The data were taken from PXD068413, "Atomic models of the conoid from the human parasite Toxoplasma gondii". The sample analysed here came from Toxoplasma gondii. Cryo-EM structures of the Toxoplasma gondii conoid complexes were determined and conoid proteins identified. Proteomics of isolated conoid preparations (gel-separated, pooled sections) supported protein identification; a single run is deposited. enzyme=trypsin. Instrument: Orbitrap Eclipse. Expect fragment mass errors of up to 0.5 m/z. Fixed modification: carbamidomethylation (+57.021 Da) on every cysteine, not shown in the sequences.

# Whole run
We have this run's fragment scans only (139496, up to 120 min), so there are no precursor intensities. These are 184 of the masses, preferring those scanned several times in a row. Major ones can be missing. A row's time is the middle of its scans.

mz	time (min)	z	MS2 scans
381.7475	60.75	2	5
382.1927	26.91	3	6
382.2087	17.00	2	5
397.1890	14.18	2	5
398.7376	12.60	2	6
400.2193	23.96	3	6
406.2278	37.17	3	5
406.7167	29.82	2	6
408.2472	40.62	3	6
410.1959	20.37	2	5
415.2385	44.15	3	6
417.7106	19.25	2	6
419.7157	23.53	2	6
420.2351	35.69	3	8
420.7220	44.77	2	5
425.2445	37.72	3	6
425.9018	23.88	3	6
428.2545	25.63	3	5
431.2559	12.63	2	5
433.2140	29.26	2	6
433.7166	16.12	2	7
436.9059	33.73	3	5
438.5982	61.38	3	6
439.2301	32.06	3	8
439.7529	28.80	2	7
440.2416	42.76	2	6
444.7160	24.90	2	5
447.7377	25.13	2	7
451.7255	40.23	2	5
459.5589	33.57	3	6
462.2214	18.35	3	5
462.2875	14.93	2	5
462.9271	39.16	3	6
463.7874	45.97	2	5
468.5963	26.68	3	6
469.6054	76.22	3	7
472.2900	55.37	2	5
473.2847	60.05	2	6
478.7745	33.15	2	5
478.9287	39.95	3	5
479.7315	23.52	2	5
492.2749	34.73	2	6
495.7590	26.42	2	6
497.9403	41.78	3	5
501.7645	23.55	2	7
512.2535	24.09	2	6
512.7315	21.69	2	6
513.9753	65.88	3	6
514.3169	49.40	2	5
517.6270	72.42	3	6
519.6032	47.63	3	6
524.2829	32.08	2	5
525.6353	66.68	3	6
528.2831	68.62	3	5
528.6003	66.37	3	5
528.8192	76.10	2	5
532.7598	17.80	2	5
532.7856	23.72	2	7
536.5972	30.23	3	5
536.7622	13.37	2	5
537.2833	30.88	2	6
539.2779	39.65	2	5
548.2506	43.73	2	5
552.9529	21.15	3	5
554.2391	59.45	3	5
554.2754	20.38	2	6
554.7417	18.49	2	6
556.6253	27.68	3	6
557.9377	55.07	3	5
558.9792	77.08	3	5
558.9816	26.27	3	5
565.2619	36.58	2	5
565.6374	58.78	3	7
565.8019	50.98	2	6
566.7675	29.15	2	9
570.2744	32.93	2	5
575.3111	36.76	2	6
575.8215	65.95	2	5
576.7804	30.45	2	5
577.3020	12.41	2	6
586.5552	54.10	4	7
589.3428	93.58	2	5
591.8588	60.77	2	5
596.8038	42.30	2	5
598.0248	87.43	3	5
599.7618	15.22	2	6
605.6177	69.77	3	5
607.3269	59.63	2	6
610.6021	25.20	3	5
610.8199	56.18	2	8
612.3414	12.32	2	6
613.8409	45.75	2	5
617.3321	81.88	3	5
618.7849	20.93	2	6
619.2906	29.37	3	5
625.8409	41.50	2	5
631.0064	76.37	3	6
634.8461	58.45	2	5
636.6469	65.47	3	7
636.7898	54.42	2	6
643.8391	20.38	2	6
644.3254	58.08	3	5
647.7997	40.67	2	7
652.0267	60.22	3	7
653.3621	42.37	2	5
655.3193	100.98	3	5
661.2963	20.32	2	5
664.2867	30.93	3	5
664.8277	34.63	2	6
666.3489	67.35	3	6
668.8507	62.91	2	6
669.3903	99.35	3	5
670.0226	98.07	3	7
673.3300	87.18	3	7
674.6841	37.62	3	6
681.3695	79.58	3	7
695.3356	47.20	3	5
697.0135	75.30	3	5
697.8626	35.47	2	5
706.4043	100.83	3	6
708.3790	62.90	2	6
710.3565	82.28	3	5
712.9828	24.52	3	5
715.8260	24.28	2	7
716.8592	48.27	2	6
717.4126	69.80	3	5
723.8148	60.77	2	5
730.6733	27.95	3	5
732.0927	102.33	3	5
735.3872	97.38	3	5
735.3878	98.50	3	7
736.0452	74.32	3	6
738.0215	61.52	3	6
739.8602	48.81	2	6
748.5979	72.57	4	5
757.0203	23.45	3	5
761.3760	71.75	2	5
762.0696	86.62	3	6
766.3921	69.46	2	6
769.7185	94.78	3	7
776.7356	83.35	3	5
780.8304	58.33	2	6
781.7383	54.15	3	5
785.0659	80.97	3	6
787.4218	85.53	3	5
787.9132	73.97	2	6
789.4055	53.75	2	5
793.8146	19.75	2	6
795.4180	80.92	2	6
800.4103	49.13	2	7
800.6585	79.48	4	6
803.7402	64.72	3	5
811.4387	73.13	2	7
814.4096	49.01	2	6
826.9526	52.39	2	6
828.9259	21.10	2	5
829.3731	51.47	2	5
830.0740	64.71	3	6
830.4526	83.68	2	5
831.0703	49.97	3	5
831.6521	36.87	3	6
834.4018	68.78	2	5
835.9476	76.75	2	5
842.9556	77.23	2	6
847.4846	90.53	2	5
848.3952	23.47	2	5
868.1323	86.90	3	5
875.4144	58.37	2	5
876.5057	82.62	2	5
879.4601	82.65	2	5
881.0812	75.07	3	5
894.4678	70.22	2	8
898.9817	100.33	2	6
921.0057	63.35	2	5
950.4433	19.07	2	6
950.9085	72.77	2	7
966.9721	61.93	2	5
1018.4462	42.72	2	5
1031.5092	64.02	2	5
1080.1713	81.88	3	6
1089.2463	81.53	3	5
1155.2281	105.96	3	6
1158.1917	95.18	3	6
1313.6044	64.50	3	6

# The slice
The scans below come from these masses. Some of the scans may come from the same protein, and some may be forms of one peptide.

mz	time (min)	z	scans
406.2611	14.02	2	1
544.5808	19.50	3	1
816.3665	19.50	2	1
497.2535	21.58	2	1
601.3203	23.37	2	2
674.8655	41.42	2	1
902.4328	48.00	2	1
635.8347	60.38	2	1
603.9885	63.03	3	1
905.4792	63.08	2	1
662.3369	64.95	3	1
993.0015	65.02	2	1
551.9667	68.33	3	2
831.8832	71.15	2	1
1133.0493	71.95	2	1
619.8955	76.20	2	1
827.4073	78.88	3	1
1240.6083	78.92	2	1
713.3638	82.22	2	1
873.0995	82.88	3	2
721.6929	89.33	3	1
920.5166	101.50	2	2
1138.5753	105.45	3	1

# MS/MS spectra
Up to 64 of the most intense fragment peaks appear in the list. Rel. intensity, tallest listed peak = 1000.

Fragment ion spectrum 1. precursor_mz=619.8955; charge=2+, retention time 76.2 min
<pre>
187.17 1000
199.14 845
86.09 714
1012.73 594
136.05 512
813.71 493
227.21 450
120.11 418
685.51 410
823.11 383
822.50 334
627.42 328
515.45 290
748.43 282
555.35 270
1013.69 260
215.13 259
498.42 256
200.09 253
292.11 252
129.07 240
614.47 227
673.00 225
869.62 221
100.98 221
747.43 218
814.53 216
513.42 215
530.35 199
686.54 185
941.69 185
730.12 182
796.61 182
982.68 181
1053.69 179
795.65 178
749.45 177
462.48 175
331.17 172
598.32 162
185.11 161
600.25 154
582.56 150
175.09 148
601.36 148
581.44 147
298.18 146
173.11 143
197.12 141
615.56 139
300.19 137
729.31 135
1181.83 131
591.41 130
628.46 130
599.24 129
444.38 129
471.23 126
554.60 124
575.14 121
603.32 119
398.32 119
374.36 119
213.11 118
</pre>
Hits:
1. LLAQQAVALLAK | very high, 99%
From: Uncharacterized protein (TGME49_226660, S8F0Z2)
Peak assignments:
199.14,a2
1012.73,y10
813.71,y8
227.21,b2
685.51,y7
515.45,y5
1013.69,y10+i
498.42,y5-NH3
129.07,y1-H2O
614.47,y6
814.53,y8+i
686.54,y7+i
941.69,y9
331.17,y3
298.18,b3
444.38,y4
398.32,a4

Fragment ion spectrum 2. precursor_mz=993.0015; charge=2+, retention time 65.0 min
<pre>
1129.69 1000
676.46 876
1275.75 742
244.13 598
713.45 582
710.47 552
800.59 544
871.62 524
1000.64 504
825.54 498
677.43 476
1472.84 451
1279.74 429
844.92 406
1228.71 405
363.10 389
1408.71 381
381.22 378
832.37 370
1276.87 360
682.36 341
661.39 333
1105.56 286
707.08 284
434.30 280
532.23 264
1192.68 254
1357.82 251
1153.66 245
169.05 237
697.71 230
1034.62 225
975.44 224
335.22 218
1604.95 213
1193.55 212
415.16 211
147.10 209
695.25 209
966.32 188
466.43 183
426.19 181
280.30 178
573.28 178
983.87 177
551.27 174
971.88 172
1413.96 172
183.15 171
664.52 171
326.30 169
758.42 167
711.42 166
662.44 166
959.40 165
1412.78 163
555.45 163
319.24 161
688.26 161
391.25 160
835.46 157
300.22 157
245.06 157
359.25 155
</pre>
Hits:
1. APSAVFHPSTSAPAICFPK | very high, 99%
From: Glutamate/leucine/phenylalanine/valine dehydrogenase family protein (TGME49_249390, S8EVN8)
Peak assignments:
1275.75,y12
244.13,y2
710.47,b7
871.62,b17^2
832.37,y7
1276.87,y12+i
682.36,a7
661.39,b14^2
707.08,y13^2
1153.66,b12
169.05,b2
147.10,y1
426.19,b5
573.28,b6
983.87,p-H2O^2
551.27,y4
1413.96,y13+i
664.52,y5
711.42,b7+i
1412.78,y13
555.45,b6-H2O
391.25,y3

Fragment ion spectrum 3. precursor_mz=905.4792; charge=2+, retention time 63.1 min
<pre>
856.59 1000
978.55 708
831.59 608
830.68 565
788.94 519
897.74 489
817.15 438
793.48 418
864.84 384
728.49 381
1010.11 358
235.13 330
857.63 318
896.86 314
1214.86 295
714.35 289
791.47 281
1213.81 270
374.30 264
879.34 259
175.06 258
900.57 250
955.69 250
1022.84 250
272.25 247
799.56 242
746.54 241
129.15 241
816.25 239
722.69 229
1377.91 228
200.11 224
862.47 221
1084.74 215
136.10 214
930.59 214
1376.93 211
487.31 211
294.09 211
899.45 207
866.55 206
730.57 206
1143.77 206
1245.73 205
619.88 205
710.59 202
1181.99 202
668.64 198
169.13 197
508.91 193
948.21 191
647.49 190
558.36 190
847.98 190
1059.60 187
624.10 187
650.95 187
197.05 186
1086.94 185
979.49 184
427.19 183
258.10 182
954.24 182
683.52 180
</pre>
Hits:
1. YAAQYEEVKQILAQR | very high, 99%
From: Glutamate/leucine/phenylalanine/valine dehydrogenase family protein (TGME49_249390, S8EVN8)
Peak assignments:
856.59,y7
728.49,y6
235.13,b2
857.63,y7+i
896.86,p-H2O^2
1213.81,y10
374.30,y3
175.06,y1
955.69,y8
1377.91,y11+i
1084.74,y9
1376.93,y11
487.31,y4

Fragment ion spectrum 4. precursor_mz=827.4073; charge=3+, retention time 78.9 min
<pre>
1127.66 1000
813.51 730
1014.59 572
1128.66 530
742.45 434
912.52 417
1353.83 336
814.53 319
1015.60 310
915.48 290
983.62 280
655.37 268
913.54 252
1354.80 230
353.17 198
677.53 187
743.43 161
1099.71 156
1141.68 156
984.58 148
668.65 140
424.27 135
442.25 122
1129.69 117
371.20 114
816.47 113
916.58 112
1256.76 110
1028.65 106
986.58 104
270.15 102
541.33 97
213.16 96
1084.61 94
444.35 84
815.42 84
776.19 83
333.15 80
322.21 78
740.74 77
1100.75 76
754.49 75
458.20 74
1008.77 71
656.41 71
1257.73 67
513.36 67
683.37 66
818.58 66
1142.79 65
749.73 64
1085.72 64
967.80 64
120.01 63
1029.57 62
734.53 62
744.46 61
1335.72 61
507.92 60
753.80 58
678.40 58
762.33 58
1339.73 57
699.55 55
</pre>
Hits:
1. VSQDDRDVVLPDGTAVASGFEFR | very high, 99%
From: Glutamate/leucine/phenylalanine/valine dehydrogenase family protein (TGME49_249390, S8EVN8)
Peak assignments:
1127.66,b10
813.51,y7
1014.59,b9
1128.66,b10+i
742.45,y6
912.52,y8
1353.83,y13
814.53,y7+i
915.48,b8
983.62,y9
655.37,y5
1354.80,y13+i
677.53,y13^2
743.43,y6+i
1099.71,a10
1141.68,y11
984.58,y9+i
668.65,y13-H2O^2
816.47,b7
916.58,b8+i
1256.76,y12
986.58,a9
1084.61,y10
776.19,b15-H2O^2
322.21,y2
458.20,b8^2
656.41,y5+i
1257.73,y12+i
683.37,b6-H2O
1142.79,y11+i
749.73,b14^2
1085.72,y10+i
1335.72,y13-H2O
507.92,b9^2
1339.73,b12

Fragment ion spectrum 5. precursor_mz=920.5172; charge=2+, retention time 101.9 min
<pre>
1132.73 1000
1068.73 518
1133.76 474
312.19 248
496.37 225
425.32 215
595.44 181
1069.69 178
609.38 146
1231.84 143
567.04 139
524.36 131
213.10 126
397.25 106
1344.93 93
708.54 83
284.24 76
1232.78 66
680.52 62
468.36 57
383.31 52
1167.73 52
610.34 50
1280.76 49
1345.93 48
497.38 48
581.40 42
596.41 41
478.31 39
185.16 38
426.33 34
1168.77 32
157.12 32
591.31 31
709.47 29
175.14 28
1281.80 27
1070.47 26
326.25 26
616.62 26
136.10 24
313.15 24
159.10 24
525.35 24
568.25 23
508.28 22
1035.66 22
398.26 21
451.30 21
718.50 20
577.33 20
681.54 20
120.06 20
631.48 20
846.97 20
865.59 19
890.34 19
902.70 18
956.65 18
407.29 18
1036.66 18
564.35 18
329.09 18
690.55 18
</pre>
Hits:
1. ALPDVLVPGLM[+15.9949]SIETLR | very high, 99%
From: Glutamate/leucine/phenylalanine/valine dehydrogenase family protein (TGME49_249390, S8EVN8)
Peak assignments:
1132.73,y10
1133.76,y10+i
496.37,b5
609.38,b6
1231.84,y11
567.04,y10^2
397.25,b4
1344.93,y12
708.54,b7
1232.78,y11+i
680.52,a7
468.36,a5
610.34,b6+i
1345.93,y12+i
497.38,b5+i
581.40,a6
478.31,b5-H2O
185.16,b2
591.31,b6-H2O
709.47,b7+i
175.14,y1
616.62,y11^2
1035.66,y9
398.26,b4+i
718.50,y6
631.48,y5
865.59,y7
1036.66,y9+i
690.55,b7-H2O

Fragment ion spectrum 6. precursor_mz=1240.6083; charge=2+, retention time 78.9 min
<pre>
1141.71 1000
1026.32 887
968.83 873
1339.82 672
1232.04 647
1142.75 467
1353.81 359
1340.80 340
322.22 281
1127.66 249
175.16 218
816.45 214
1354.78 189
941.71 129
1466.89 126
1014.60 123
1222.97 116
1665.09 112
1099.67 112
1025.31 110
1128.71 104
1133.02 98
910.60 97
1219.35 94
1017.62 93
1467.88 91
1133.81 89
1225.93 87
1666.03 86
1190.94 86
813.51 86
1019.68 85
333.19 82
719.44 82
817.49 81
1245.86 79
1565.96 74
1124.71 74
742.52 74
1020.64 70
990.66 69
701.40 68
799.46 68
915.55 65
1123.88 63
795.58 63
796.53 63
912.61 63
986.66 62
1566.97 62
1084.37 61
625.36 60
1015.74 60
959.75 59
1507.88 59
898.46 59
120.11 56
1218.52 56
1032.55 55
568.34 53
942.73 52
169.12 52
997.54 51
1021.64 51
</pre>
Same neutral mass as scan 4, in a different charge state and at about the same time. Shared peaks include that scan's b10, b12, y2, y6, y7, y8, y11 and y13.
Hits:
1. VSQDDRDVVLPDGTAVASGFEFR | very high, 99%
From: Glutamate/leucine/phenylalanine/valine dehydrogenase family protein (TGME49_249390, S8EVN8)
Peak assignments:
1141.71,y11
1026.32,y19^2
968.83,y18^2
1339.82,b12
1232.04,p-H2O^2
1142.75,y11+i
1353.81,y13
1340.80,b12+i
322.22,y2
1127.66,b10
175.16,y1
816.45,b7
1354.78,y13+i
1466.89,y14
1014.60,b9
1665.09,y16
1099.67,a10
1128.71,b10+i
1467.88,y14+i
1666.03,y16+i
813.51,y7
817.49,b7+i
1565.96,y15
1124.71,y11-NH3
742.52,y6
701.40,b6
799.46,b7-NH3
915.55,b8
795.58,y7-H2O
912.61,y8
986.66,a9
1566.97,y15+i
1015.74,b9+i
959.75,y18-H2O^2
898.46,b8-NH3
120.11,imm F
169.12,b2-H2O
997.54,b9-NH3

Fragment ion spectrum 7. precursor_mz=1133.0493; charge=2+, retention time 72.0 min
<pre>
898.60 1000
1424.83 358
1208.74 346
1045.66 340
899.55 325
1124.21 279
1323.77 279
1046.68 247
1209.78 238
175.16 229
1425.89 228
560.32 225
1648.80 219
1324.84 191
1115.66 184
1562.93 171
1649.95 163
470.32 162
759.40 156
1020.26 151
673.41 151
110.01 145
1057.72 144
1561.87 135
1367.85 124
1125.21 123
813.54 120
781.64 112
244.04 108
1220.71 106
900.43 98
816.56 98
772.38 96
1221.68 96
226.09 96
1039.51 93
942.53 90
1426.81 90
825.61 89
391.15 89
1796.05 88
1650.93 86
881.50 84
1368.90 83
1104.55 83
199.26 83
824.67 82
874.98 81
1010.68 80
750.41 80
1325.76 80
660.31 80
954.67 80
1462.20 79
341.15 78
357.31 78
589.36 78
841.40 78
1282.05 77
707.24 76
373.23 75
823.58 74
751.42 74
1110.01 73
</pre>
Hits:
1. ILNEFSHTDYFPQIQQER | very high, 99%
From: Glutamate/leucine/phenylalanine/valine dehydrogenase family protein (TGME49_249390, S8EVN8)
Peak assignments:
898.60,y7
1424.83,y11
1208.74,y9
1045.66,y8
899.55,y7+i
1124.21,p-H2O^2
1323.77,y10
1046.68,y8+i
1209.78,y9+i
175.16,y1
1425.89,y11+i
560.32,y4
1648.80,y13
1324.84,y10+i
1649.95,y13+i
470.32,b4
1020.26,y16^2
673.41,y5
110.01,imm H
1057.72,b9
1561.87,y12
1367.85,b11
813.54,a7
781.64,y12^2
1220.71,b10
1221.68,b10+i
1039.51,b9-H2O
942.53,b8
1796.05,y14
881.50,y7-NH3
1368.90,b11+i
199.26,a2
824.67,b7-NH3
341.15,b3
589.36,a5
841.40,b7
823.58,b7-H2O

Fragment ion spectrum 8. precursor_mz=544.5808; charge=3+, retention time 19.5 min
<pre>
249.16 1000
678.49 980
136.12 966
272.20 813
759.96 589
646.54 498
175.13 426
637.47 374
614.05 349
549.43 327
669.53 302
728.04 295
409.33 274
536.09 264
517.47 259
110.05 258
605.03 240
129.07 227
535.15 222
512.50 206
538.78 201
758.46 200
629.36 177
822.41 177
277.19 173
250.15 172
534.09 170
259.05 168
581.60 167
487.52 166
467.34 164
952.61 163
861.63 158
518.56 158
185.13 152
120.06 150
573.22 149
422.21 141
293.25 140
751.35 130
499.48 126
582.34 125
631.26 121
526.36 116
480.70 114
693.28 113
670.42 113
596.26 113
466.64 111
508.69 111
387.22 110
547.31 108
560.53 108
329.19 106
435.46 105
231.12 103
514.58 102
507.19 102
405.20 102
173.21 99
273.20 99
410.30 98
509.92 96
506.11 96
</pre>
Hits:
1. LYEEFQEM[+15.9949]HHPR | very high, 99%
From: Glutamate/leucine/phenylalanine/valine dehydrogenase family protein (TGME49_249390, S8EVN8)
Peak assignments:
249.16,a2
678.49,y10^2
136.12,imm Y
272.20,y2
759.96,y11^2
175.13,y1
614.05,y9^2
549.43,y8^2
409.33,y3
110.05,imm H
538.78,p-H2O^3
822.41,y6
277.19,b2
120.06,imm F
693.28,y5
410.30,y3+i

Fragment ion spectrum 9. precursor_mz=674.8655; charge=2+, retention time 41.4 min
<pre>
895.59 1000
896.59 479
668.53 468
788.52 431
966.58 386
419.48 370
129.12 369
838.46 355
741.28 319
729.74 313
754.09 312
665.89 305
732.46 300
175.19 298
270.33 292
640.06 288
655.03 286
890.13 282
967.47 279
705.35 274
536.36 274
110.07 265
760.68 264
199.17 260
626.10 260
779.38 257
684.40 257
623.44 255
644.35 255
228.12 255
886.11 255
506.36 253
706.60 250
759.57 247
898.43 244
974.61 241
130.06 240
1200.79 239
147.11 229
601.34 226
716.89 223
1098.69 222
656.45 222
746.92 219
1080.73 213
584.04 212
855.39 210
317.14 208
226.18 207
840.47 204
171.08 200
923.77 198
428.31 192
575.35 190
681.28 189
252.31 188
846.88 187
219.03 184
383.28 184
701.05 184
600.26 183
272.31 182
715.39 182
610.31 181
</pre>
Hits:
1. APTLAGPPVSDAPR | very high, 99%
From: Uncharacterized protein (TGME49_226660, S8F0Z2)
Peak assignments:
895.59,y9
896.59,y9+i
966.58,y10
838.46,y8
741.28,y7
665.89,p-H2O^2
175.19,y1
270.33,b3
967.47,y10+i
705.35,b8
644.35,y6
252.31,b3-H2O
383.28,b4
272.31,y2

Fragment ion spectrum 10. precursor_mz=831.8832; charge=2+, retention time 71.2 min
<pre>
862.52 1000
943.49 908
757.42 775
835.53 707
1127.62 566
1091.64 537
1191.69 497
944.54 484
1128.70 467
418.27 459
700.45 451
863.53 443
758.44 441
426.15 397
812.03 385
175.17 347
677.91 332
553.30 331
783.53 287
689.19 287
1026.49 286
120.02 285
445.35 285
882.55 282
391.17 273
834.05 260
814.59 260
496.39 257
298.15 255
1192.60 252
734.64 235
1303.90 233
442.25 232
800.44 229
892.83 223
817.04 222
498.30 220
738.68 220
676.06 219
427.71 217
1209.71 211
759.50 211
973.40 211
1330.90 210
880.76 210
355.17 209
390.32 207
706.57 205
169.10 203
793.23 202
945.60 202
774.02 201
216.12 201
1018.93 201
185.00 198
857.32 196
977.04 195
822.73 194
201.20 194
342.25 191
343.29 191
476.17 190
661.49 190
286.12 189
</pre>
Hits:
1. LGDSVTM[+15.9949]WGFYSQR | very high, 99%
From: Glutamate/leucine/phenylalanine/valine dehydrogenase family protein (TGME49_249390, S8EVN8)
Peak assignments:
943.49,y7
757.42,y6
1191.69,y9
944.54,y7+i
700.45,y5
758.44,y6+i
175.17,y1
553.30,y4
120.02,imm F
1192.60,y9+i
355.17,b4-H2O
390.32,y3
822.73,p-H2O^2
286.12,b3

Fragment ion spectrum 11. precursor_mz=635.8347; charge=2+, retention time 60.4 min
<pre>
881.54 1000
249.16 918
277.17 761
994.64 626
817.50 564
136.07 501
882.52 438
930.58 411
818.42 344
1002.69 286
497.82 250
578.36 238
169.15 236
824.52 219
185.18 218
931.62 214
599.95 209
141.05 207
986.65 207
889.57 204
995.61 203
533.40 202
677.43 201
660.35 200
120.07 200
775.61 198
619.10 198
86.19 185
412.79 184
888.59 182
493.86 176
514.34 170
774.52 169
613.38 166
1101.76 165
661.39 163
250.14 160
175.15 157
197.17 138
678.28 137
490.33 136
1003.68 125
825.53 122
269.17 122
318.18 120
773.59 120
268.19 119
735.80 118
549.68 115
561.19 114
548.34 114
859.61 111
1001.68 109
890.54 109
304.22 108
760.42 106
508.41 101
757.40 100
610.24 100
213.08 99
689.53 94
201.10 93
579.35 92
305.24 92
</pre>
Hits:
1. LYIGFVM[+15.9949]QQR | high, 95%
From: Domain K-type RNA binding proteins family protein (TGME49_235930, A0A125YQ54)
Peak assignments:
881.54,y7
249.16,a2
277.17,b2
994.64,y8
136.07,imm Y
882.52,y7+i
497.82,y8^2
578.36,y4
824.52,y6
995.61,y8+i
677.43,y5
120.07,imm F
412.79,y6^2
175.15,y1
825.53,y6+i
579.35,y4+i

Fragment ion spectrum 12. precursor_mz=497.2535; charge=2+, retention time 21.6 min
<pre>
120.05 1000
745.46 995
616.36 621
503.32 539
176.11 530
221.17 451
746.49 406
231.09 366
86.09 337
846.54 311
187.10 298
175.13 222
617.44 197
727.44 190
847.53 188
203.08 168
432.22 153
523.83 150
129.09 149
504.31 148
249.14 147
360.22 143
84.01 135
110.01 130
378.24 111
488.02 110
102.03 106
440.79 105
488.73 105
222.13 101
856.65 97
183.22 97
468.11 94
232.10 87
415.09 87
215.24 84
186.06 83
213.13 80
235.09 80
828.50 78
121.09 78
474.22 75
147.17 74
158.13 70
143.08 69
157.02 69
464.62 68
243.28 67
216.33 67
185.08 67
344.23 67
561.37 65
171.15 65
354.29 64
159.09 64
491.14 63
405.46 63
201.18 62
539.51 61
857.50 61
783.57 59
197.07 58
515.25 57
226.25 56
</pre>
Hits:
1. FTELAQER | high, 95%
From: Glutamate/leucine/phenylalanine/valine dehydrogenase family protein (TGME49_249390, S8EVN8)
Peak assignments:
745.46,y6
616.36,y5
503.32,y4
221.17,a2
746.49,y6+i
231.09,b2-H2O
86.09,imm L/I
846.54,y7
175.13,y1
617.44,y5+i
727.44,y6-H2O
847.53,y7+i
432.22,y3
504.31,y4+i
249.14,b2
360.22,b3-H2O
378.24,b3
828.50,y7-H2O
158.13,y1-NH3

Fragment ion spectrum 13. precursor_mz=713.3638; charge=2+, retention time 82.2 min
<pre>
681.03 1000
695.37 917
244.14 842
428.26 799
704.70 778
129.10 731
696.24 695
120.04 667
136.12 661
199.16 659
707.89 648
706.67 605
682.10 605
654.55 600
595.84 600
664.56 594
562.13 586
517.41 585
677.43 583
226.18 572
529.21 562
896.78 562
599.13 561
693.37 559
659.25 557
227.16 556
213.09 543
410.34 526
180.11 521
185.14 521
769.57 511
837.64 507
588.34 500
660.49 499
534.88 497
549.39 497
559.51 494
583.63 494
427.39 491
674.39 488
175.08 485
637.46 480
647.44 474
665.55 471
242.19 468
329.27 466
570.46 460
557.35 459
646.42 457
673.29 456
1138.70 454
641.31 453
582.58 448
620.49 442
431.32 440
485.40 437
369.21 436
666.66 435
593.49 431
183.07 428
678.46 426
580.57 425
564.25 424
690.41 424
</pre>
Hits:
1. QDRSPPRDGELR | low, 40%
From: Domain K-type RNA binding proteins family protein (TGME49_235930, A0A125YQ54), if the peptide is right
Peak assignments:
244.14,b2
704.70,p-H2O^2
175.08,y1

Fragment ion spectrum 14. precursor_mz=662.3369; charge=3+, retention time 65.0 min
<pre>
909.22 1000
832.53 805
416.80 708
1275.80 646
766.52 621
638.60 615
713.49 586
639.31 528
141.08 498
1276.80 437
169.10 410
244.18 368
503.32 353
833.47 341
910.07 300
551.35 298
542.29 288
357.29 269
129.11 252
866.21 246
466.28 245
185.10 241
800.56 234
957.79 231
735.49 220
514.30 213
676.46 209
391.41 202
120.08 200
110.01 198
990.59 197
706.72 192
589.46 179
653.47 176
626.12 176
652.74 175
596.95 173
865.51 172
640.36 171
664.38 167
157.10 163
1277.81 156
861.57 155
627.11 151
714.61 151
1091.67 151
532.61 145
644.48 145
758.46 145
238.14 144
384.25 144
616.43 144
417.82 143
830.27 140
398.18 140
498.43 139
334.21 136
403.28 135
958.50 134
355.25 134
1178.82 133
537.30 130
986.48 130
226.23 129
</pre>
The same neutral mass as scan 2, in a different charge state and at about the same time. Recurring here: that scan's b2, y2, y3, y4, y5, y7 and y12.
Hits:
1. APSAVFHPSTSAPAICFPK | very high, 99%
From: Glutamate/leucine/phenylalanine/valine dehydrogenase family protein (TGME49_249390, S8EVN8)
Peak assignments:
909.22,y17^2
832.53,y7
416.80,y7^2
1275.80,y12
638.60,y12^2
141.08,a2
1276.80,y12+i
169.10,b2
244.18,y2
833.47,y7+i
551.35,y4
957.79,y18^2
735.49,y6
391.41,y3
120.08,imm F
110.01,imm H
990.59,y9
626.12,b13^2
865.51,y16^2
664.38,y5
1091.67,y10
238.14,b3-H2O
830.27,y15^2
498.43,b10^2
226.23,y2-H2O

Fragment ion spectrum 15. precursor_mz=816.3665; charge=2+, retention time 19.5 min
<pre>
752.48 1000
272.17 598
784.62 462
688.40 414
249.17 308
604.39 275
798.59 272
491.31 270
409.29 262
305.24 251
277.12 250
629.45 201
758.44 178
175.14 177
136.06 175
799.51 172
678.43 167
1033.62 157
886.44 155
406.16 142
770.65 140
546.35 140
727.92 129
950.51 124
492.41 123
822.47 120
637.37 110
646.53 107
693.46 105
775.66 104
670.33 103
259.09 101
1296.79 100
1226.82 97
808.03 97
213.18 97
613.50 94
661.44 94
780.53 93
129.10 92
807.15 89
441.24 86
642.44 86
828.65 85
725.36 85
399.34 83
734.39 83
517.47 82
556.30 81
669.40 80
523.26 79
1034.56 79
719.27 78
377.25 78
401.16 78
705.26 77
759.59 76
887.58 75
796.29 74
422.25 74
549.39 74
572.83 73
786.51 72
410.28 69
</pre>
The same neutral mass as scan 8, at another charge and at about the same time. Recurring here: scan 8's b2, y1, y2, y3, y5, y6, y8^2 and y10^2.
Hits:
1. LYEEFQEM[+15.9949]HHPR | very high, 99%
From: Glutamate/leucine/phenylalanine/valine dehydrogenase family protein (TGME49_249390, S8EVN8)
Peak assignments:
272.17,y2
249.17,a2
409.29,y3
277.12,b2
175.14,y1
136.06,imm Y
678.43,y10^2
406.16,b3
546.35,y4
950.51,y7
822.47,y6
693.46,y5
259.09,b2-H2O
669.40,y10-H2O^2
549.39,y8^2
410.28,y3+i

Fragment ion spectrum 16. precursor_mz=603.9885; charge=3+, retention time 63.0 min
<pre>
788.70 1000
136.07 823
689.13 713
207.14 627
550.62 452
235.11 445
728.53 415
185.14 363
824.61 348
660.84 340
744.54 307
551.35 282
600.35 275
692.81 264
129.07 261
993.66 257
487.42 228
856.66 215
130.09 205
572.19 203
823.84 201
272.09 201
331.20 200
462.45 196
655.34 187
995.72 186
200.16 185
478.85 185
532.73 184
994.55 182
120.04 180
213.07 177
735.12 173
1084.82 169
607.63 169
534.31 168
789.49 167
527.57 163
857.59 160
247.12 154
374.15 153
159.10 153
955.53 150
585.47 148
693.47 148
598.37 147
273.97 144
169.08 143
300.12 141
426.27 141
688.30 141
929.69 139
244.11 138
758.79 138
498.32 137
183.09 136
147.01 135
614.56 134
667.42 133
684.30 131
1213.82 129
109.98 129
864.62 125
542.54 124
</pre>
Same neutral mass as scan 3, in a different charge state and at about the same time. The peaks in common include scan 3's b2, y3, y4, y6, y7, y8, y9 and y10.
Hits:
1. YAAQYEEVKQILAQR | very high, 99%
From: Glutamate/leucine/phenylalanine/valine dehydrogenase family protein (TGME49_249390, S8EVN8)
Peak assignments:
788.70,y13^2
136.07,imm Y
689.13,y11^2
207.14,a2
235.11,b2
728.53,y6
600.35,y5
487.42,y4
856.66,y7
1084.82,y9
607.63,y10^2
374.15,y3
955.53,y8
1213.82,y10

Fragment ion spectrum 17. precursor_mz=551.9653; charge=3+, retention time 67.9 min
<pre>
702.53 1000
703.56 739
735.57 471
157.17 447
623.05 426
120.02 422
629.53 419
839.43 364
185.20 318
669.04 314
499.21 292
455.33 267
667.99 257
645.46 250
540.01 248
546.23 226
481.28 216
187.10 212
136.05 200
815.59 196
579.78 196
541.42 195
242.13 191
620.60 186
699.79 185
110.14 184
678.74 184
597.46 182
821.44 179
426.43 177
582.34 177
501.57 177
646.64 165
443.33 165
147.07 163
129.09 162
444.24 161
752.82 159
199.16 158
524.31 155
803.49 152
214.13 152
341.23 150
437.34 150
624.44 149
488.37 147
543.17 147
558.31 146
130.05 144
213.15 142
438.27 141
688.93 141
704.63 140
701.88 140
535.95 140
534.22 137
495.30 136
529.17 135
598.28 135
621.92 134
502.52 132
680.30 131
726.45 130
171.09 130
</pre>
Hits:
1. QLVGGPDGDLGSNALLK | very high, 99%
From: Glutamate/leucine/phenylalanine/valine dehydrogenase family protein (TGME49_249390, S8EVN8)
Peak assignments:
702.53,y7
839.43,b9
455.33,b5
645.46,y6
540.01,b12-H2O^2
546.23,p-H2O^3
815.59,y8
541.42,y5-NH3
242.13,b2
821.44,b9-H2O
147.07,y1
341.23,b3
437.34,b5-H2O
558.31,y5

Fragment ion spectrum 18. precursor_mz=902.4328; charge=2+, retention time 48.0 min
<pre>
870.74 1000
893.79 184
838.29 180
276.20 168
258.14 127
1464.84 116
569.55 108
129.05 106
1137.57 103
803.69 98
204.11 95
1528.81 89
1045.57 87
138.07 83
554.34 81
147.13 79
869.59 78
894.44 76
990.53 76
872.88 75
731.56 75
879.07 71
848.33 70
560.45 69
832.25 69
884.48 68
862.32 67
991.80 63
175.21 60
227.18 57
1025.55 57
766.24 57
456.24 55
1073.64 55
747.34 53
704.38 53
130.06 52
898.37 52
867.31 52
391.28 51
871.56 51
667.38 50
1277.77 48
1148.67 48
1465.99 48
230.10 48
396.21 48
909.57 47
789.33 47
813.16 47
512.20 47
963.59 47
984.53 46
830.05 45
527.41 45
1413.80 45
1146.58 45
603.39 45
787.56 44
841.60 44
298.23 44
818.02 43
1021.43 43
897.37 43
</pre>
Hits:
1. RFEGLQTSAM[+15.9949]LYDEK | very high, 99%
From: Glutamate/leucine/phenylalanine/valine dehydrogenase family protein (TGME49_249390, S8EVN8)
Peak assignments:
893.79,p-H2O^2
276.20,y2 or a2
258.14,y2-H2O
569.55,b10^2
129.05,a1 or y1-H2O
1137.57,b10
1528.81,b13
554.34,y4
147.13,y1
990.53,b9
731.56,b6
1073.64,y9
391.28,y3
667.38,y5
1413.80,b12
603.39,b5

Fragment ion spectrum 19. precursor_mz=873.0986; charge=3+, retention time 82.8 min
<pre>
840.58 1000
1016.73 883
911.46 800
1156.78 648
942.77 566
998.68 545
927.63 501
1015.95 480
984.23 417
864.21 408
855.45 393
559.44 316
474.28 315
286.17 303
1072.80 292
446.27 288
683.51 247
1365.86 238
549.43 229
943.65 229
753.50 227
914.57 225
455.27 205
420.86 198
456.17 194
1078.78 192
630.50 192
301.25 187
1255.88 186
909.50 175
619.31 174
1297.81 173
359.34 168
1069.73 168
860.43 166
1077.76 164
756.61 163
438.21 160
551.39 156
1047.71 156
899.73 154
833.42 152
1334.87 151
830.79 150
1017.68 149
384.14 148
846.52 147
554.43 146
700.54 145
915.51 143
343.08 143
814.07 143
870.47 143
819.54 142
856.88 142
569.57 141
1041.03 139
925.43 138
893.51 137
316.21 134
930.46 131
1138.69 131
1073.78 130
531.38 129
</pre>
Hits:
1. LGDSTLFGTVDLTATSEFRPM[+15.9949]SQK | high, 90%
From: Glutamate/leucine/phenylalanine/valine dehydrogenase family protein (TGME49_249390, S8EVN8)
Peak assignments:
942.77,y17^2
1015.95,y18^2
474.28,b5
286.17,b3
1072.80,y19^2
455.27,y7^2
909.50,y7
1297.81,y11
756.61,y13^2
814.07,y14^2

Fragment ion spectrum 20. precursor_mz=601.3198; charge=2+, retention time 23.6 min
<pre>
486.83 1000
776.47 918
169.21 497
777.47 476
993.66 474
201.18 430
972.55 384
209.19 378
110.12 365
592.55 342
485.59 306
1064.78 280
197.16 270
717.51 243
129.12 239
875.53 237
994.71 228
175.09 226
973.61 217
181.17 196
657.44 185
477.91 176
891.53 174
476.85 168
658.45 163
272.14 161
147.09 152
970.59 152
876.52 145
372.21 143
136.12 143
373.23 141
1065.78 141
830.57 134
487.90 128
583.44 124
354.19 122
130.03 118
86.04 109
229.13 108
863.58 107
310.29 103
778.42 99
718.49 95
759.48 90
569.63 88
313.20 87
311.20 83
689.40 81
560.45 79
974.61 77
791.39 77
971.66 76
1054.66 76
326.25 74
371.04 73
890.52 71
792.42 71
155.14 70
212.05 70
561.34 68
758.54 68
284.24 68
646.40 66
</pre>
Hits:
1. HAYIAGTLAER | very high, 99%
From: Domain K-type RNA binding proteins family protein (TGME49_235930, A0A125YQ54)
Peak assignments:
993.66,y9
209.19,b2
592.55,p-H2O^2
485.59,b4
1064.78,y10
717.51,y7
994.71,y9+i
175.09,y1
181.17,a2
372.21,b3
136.12,imm Y
1065.78,y10+i
830.57,y8
354.19,b3-H2O
86.04,imm L/I
718.49,y7+i
646.40,y6

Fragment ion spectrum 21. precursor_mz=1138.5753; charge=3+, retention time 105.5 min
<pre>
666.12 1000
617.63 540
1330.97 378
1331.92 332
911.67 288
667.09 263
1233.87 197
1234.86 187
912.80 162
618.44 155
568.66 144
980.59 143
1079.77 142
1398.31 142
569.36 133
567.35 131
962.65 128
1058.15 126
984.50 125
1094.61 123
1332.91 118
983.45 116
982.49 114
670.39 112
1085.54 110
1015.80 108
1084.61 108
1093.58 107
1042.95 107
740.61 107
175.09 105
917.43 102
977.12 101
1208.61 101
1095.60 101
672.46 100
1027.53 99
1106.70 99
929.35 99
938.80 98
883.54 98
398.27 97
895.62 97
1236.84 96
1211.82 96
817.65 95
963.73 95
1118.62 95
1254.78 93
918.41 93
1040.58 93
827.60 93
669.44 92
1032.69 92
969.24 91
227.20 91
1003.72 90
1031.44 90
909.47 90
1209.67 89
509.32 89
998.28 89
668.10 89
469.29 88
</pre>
Hits:
1. GQAGSLAPAGGDAEAWELEGDTPPPGAPLSALLAAR | low, 40%
2. VGGPYAVTPSLHVDLGEMIERGHSTTRGHSPR | very low, 15%
Another sequence also explains some of the peaks.
From: Uncharacterized protein (TGME49_226660, S8F0Z2), if the peptide is right
Peak assignments for the leading candidate:
666.12,y14^2
617.63,y13^2
1330.97,y14
1331.92,y14+i
911.67,y9
1233.87,y13
1234.86,y13+i
912.80,y9+i
567.35,b7-H2O
982.49,b12 or y10
1042.95,b22^2
175.09,y1

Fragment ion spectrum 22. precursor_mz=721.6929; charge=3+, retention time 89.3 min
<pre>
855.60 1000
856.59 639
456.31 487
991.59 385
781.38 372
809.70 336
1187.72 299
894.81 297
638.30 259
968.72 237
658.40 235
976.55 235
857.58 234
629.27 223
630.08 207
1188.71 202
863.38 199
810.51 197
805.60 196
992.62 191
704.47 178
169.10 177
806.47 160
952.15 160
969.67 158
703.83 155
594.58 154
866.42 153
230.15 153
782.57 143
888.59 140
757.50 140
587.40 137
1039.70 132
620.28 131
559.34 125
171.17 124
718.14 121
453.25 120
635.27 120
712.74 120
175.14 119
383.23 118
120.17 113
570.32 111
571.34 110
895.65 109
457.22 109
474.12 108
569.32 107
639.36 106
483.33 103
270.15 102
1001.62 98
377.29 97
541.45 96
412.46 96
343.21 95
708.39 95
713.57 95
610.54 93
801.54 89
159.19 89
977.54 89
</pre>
Hits:
1. GAHDADAPQLPVWFSDPLAR | very high, 99%
From: Uncharacterized protein (TGME49_226660, S8F0Z2)
Peak assignments:
456.31,y4
991.59,y8
1187.72,y10
638.30,b7
658.40,y6
976.55,b10
1188.71,y10+i
863.38,b9
805.60,y7
992.62,y8+i
594.58,y10^2
620.28,b7-H2O
175.14,y1
120.17,imm F
571.34,y5
457.22,y4+i
639.36,b7+i
159.19,imm W
977.54,b10+i

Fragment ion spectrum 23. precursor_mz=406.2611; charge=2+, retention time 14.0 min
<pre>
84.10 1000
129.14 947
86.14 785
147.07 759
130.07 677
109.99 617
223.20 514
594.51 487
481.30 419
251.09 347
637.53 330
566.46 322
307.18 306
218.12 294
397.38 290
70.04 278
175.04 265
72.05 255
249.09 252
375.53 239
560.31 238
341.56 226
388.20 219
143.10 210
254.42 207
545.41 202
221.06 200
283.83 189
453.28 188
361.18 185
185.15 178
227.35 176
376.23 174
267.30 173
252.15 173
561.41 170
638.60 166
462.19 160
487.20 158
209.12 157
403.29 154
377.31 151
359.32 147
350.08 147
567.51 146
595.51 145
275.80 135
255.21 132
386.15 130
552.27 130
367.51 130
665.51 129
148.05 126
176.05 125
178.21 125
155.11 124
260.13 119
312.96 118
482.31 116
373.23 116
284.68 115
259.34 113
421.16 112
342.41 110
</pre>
Hits: no peptide assigned

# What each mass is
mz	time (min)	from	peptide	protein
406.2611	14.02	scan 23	unlabelled	-
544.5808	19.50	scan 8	LYEEFQEM[+15.9949]HHPR	Glutamate/leucine/phenylalanine/valine dehydrogenase family protein (S8EVN8)
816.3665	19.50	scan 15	LYEEFQEM[+15.9949]HHPR	Glutamate/leucine/phenylalanine/valine dehydrogenase family protein (S8EVN8)
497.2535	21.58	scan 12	FTELAQER	Glutamate/leucine/phenylalanine/valine dehydrogenase family protein (S8EVN8)
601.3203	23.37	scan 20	HAYIAGTLAER	Domain K-type RNA binding proteins family protein (A0A125YQ54)
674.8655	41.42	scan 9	APTLAGPPVSDAPR	Uncharacterized protein (S8F0Z2)
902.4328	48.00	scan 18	RFEGLQTSAM[+15.9949]LYDEK	Glutamate/leucine/phenylalanine/valine dehydrogenase family protein (S8EVN8)
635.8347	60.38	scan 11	LYIGFVM[+15.9949]QQR	Domain K-type RNA binding proteins family protein (A0A125YQ54)
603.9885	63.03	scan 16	YAAQYEEVKQILAQR	Glutamate/leucine/phenylalanine/valine dehydrogenase family protein (S8EVN8)
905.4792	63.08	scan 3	YAAQYEEVKQILAQR	Glutamate/leucine/phenylalanine/valine dehydrogenase family protein (S8EVN8)
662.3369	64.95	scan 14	APSAVFHPSTSAPAICFPK	Glutamate/leucine/phenylalanine/valine dehydrogenase family protein (S8EVN8)
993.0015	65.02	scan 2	APSAVFHPSTSAPAICFPK	Glutamate/leucine/phenylalanine/valine dehydrogenase family protein (S8EVN8)
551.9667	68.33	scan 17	QLVGGPDGDLGSNALLK	Glutamate/leucine/phenylalanine/valine dehydrogenase family protein (S8EVN8)
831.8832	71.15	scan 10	LGDSVTM[+15.9949]WGFYSQR	Glutamate/leucine/phenylalanine/valine dehydrogenase family protein (S8EVN8)
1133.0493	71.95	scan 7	ILNEFSHTDYFPQIQQER	Glutamate/leucine/phenylalanine/valine dehydrogenase family protein (S8EVN8)
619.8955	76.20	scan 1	LLAQQAVALLAK	Uncharacterized protein (S8F0Z2)
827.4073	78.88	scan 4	VSQDDRDVVLPDGTAVASGFEFR	Glutamate/leucine/phenylalanine/valine dehydrogenase family protein (S8EVN8)
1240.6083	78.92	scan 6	VSQDDRDVVLPDGTAVASGFEFR	Glutamate/leucine/phenylalanine/valine dehydrogenase family protein (S8EVN8)
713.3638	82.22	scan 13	QDRSPPRDGELR (only a guess)	Domain K-type RNA binding proteins family protein (A0A125YQ54), if the peptide is right
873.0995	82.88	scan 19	LGDSTLFGTVDLTATSEFRPM[+15.9949]SQK	Glutamate/leucine/phenylalanine/valine dehydrogenase family protein (S8EVN8)
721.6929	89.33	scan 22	GAHDADAPQLPVWFSDPLAR	Uncharacterized protein (S8F0Z2)
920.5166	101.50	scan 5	ALPDVLVPGLM[+15.9949]SIETLR	Glutamate/leucine/phenylalanine/valine dehydrogenase family protein (S8EVN8)
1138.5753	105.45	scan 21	GQAGSLAPAGGDAEAWELEGDTPPPGAPLSALLAAR (only a guess)	Uncharacterized protein (S8F0Z2), if the peptide is right

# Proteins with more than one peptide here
- Scans 1, 9 and 22: 3 peptides of Uncharacterized protein (TGME49_226660, S8F0Z2). These scans cover residues 3046-3057, 3221-3240 and 3652-3665 of its 3735 residues. Scan 21 may belong here too.
- Scans 2, 3, 4, 5, 6, 7, 8, 10, 12, 14, 15, 16, 17, 18 and 19: 11 peptides of Glutamate/leucine/phenylalanine/valine dehydrogenase family protein (TGME49_249390, S8EVN8). These scans cover residues 104-122, 166-204, 250-267, 423-436, 491-498, 578-589, 857-873, 906-920, 929-951 and 1134-1150 of its 1206 residues.
- Scans 11 and 20: 2 peptides of Domain K-type RNA binding proteins family protein (TGME49_235930, A0A125YQ54). These scans cover residues 169-178 and 324-334 of its 570 residues. Scan 13 may belong here too.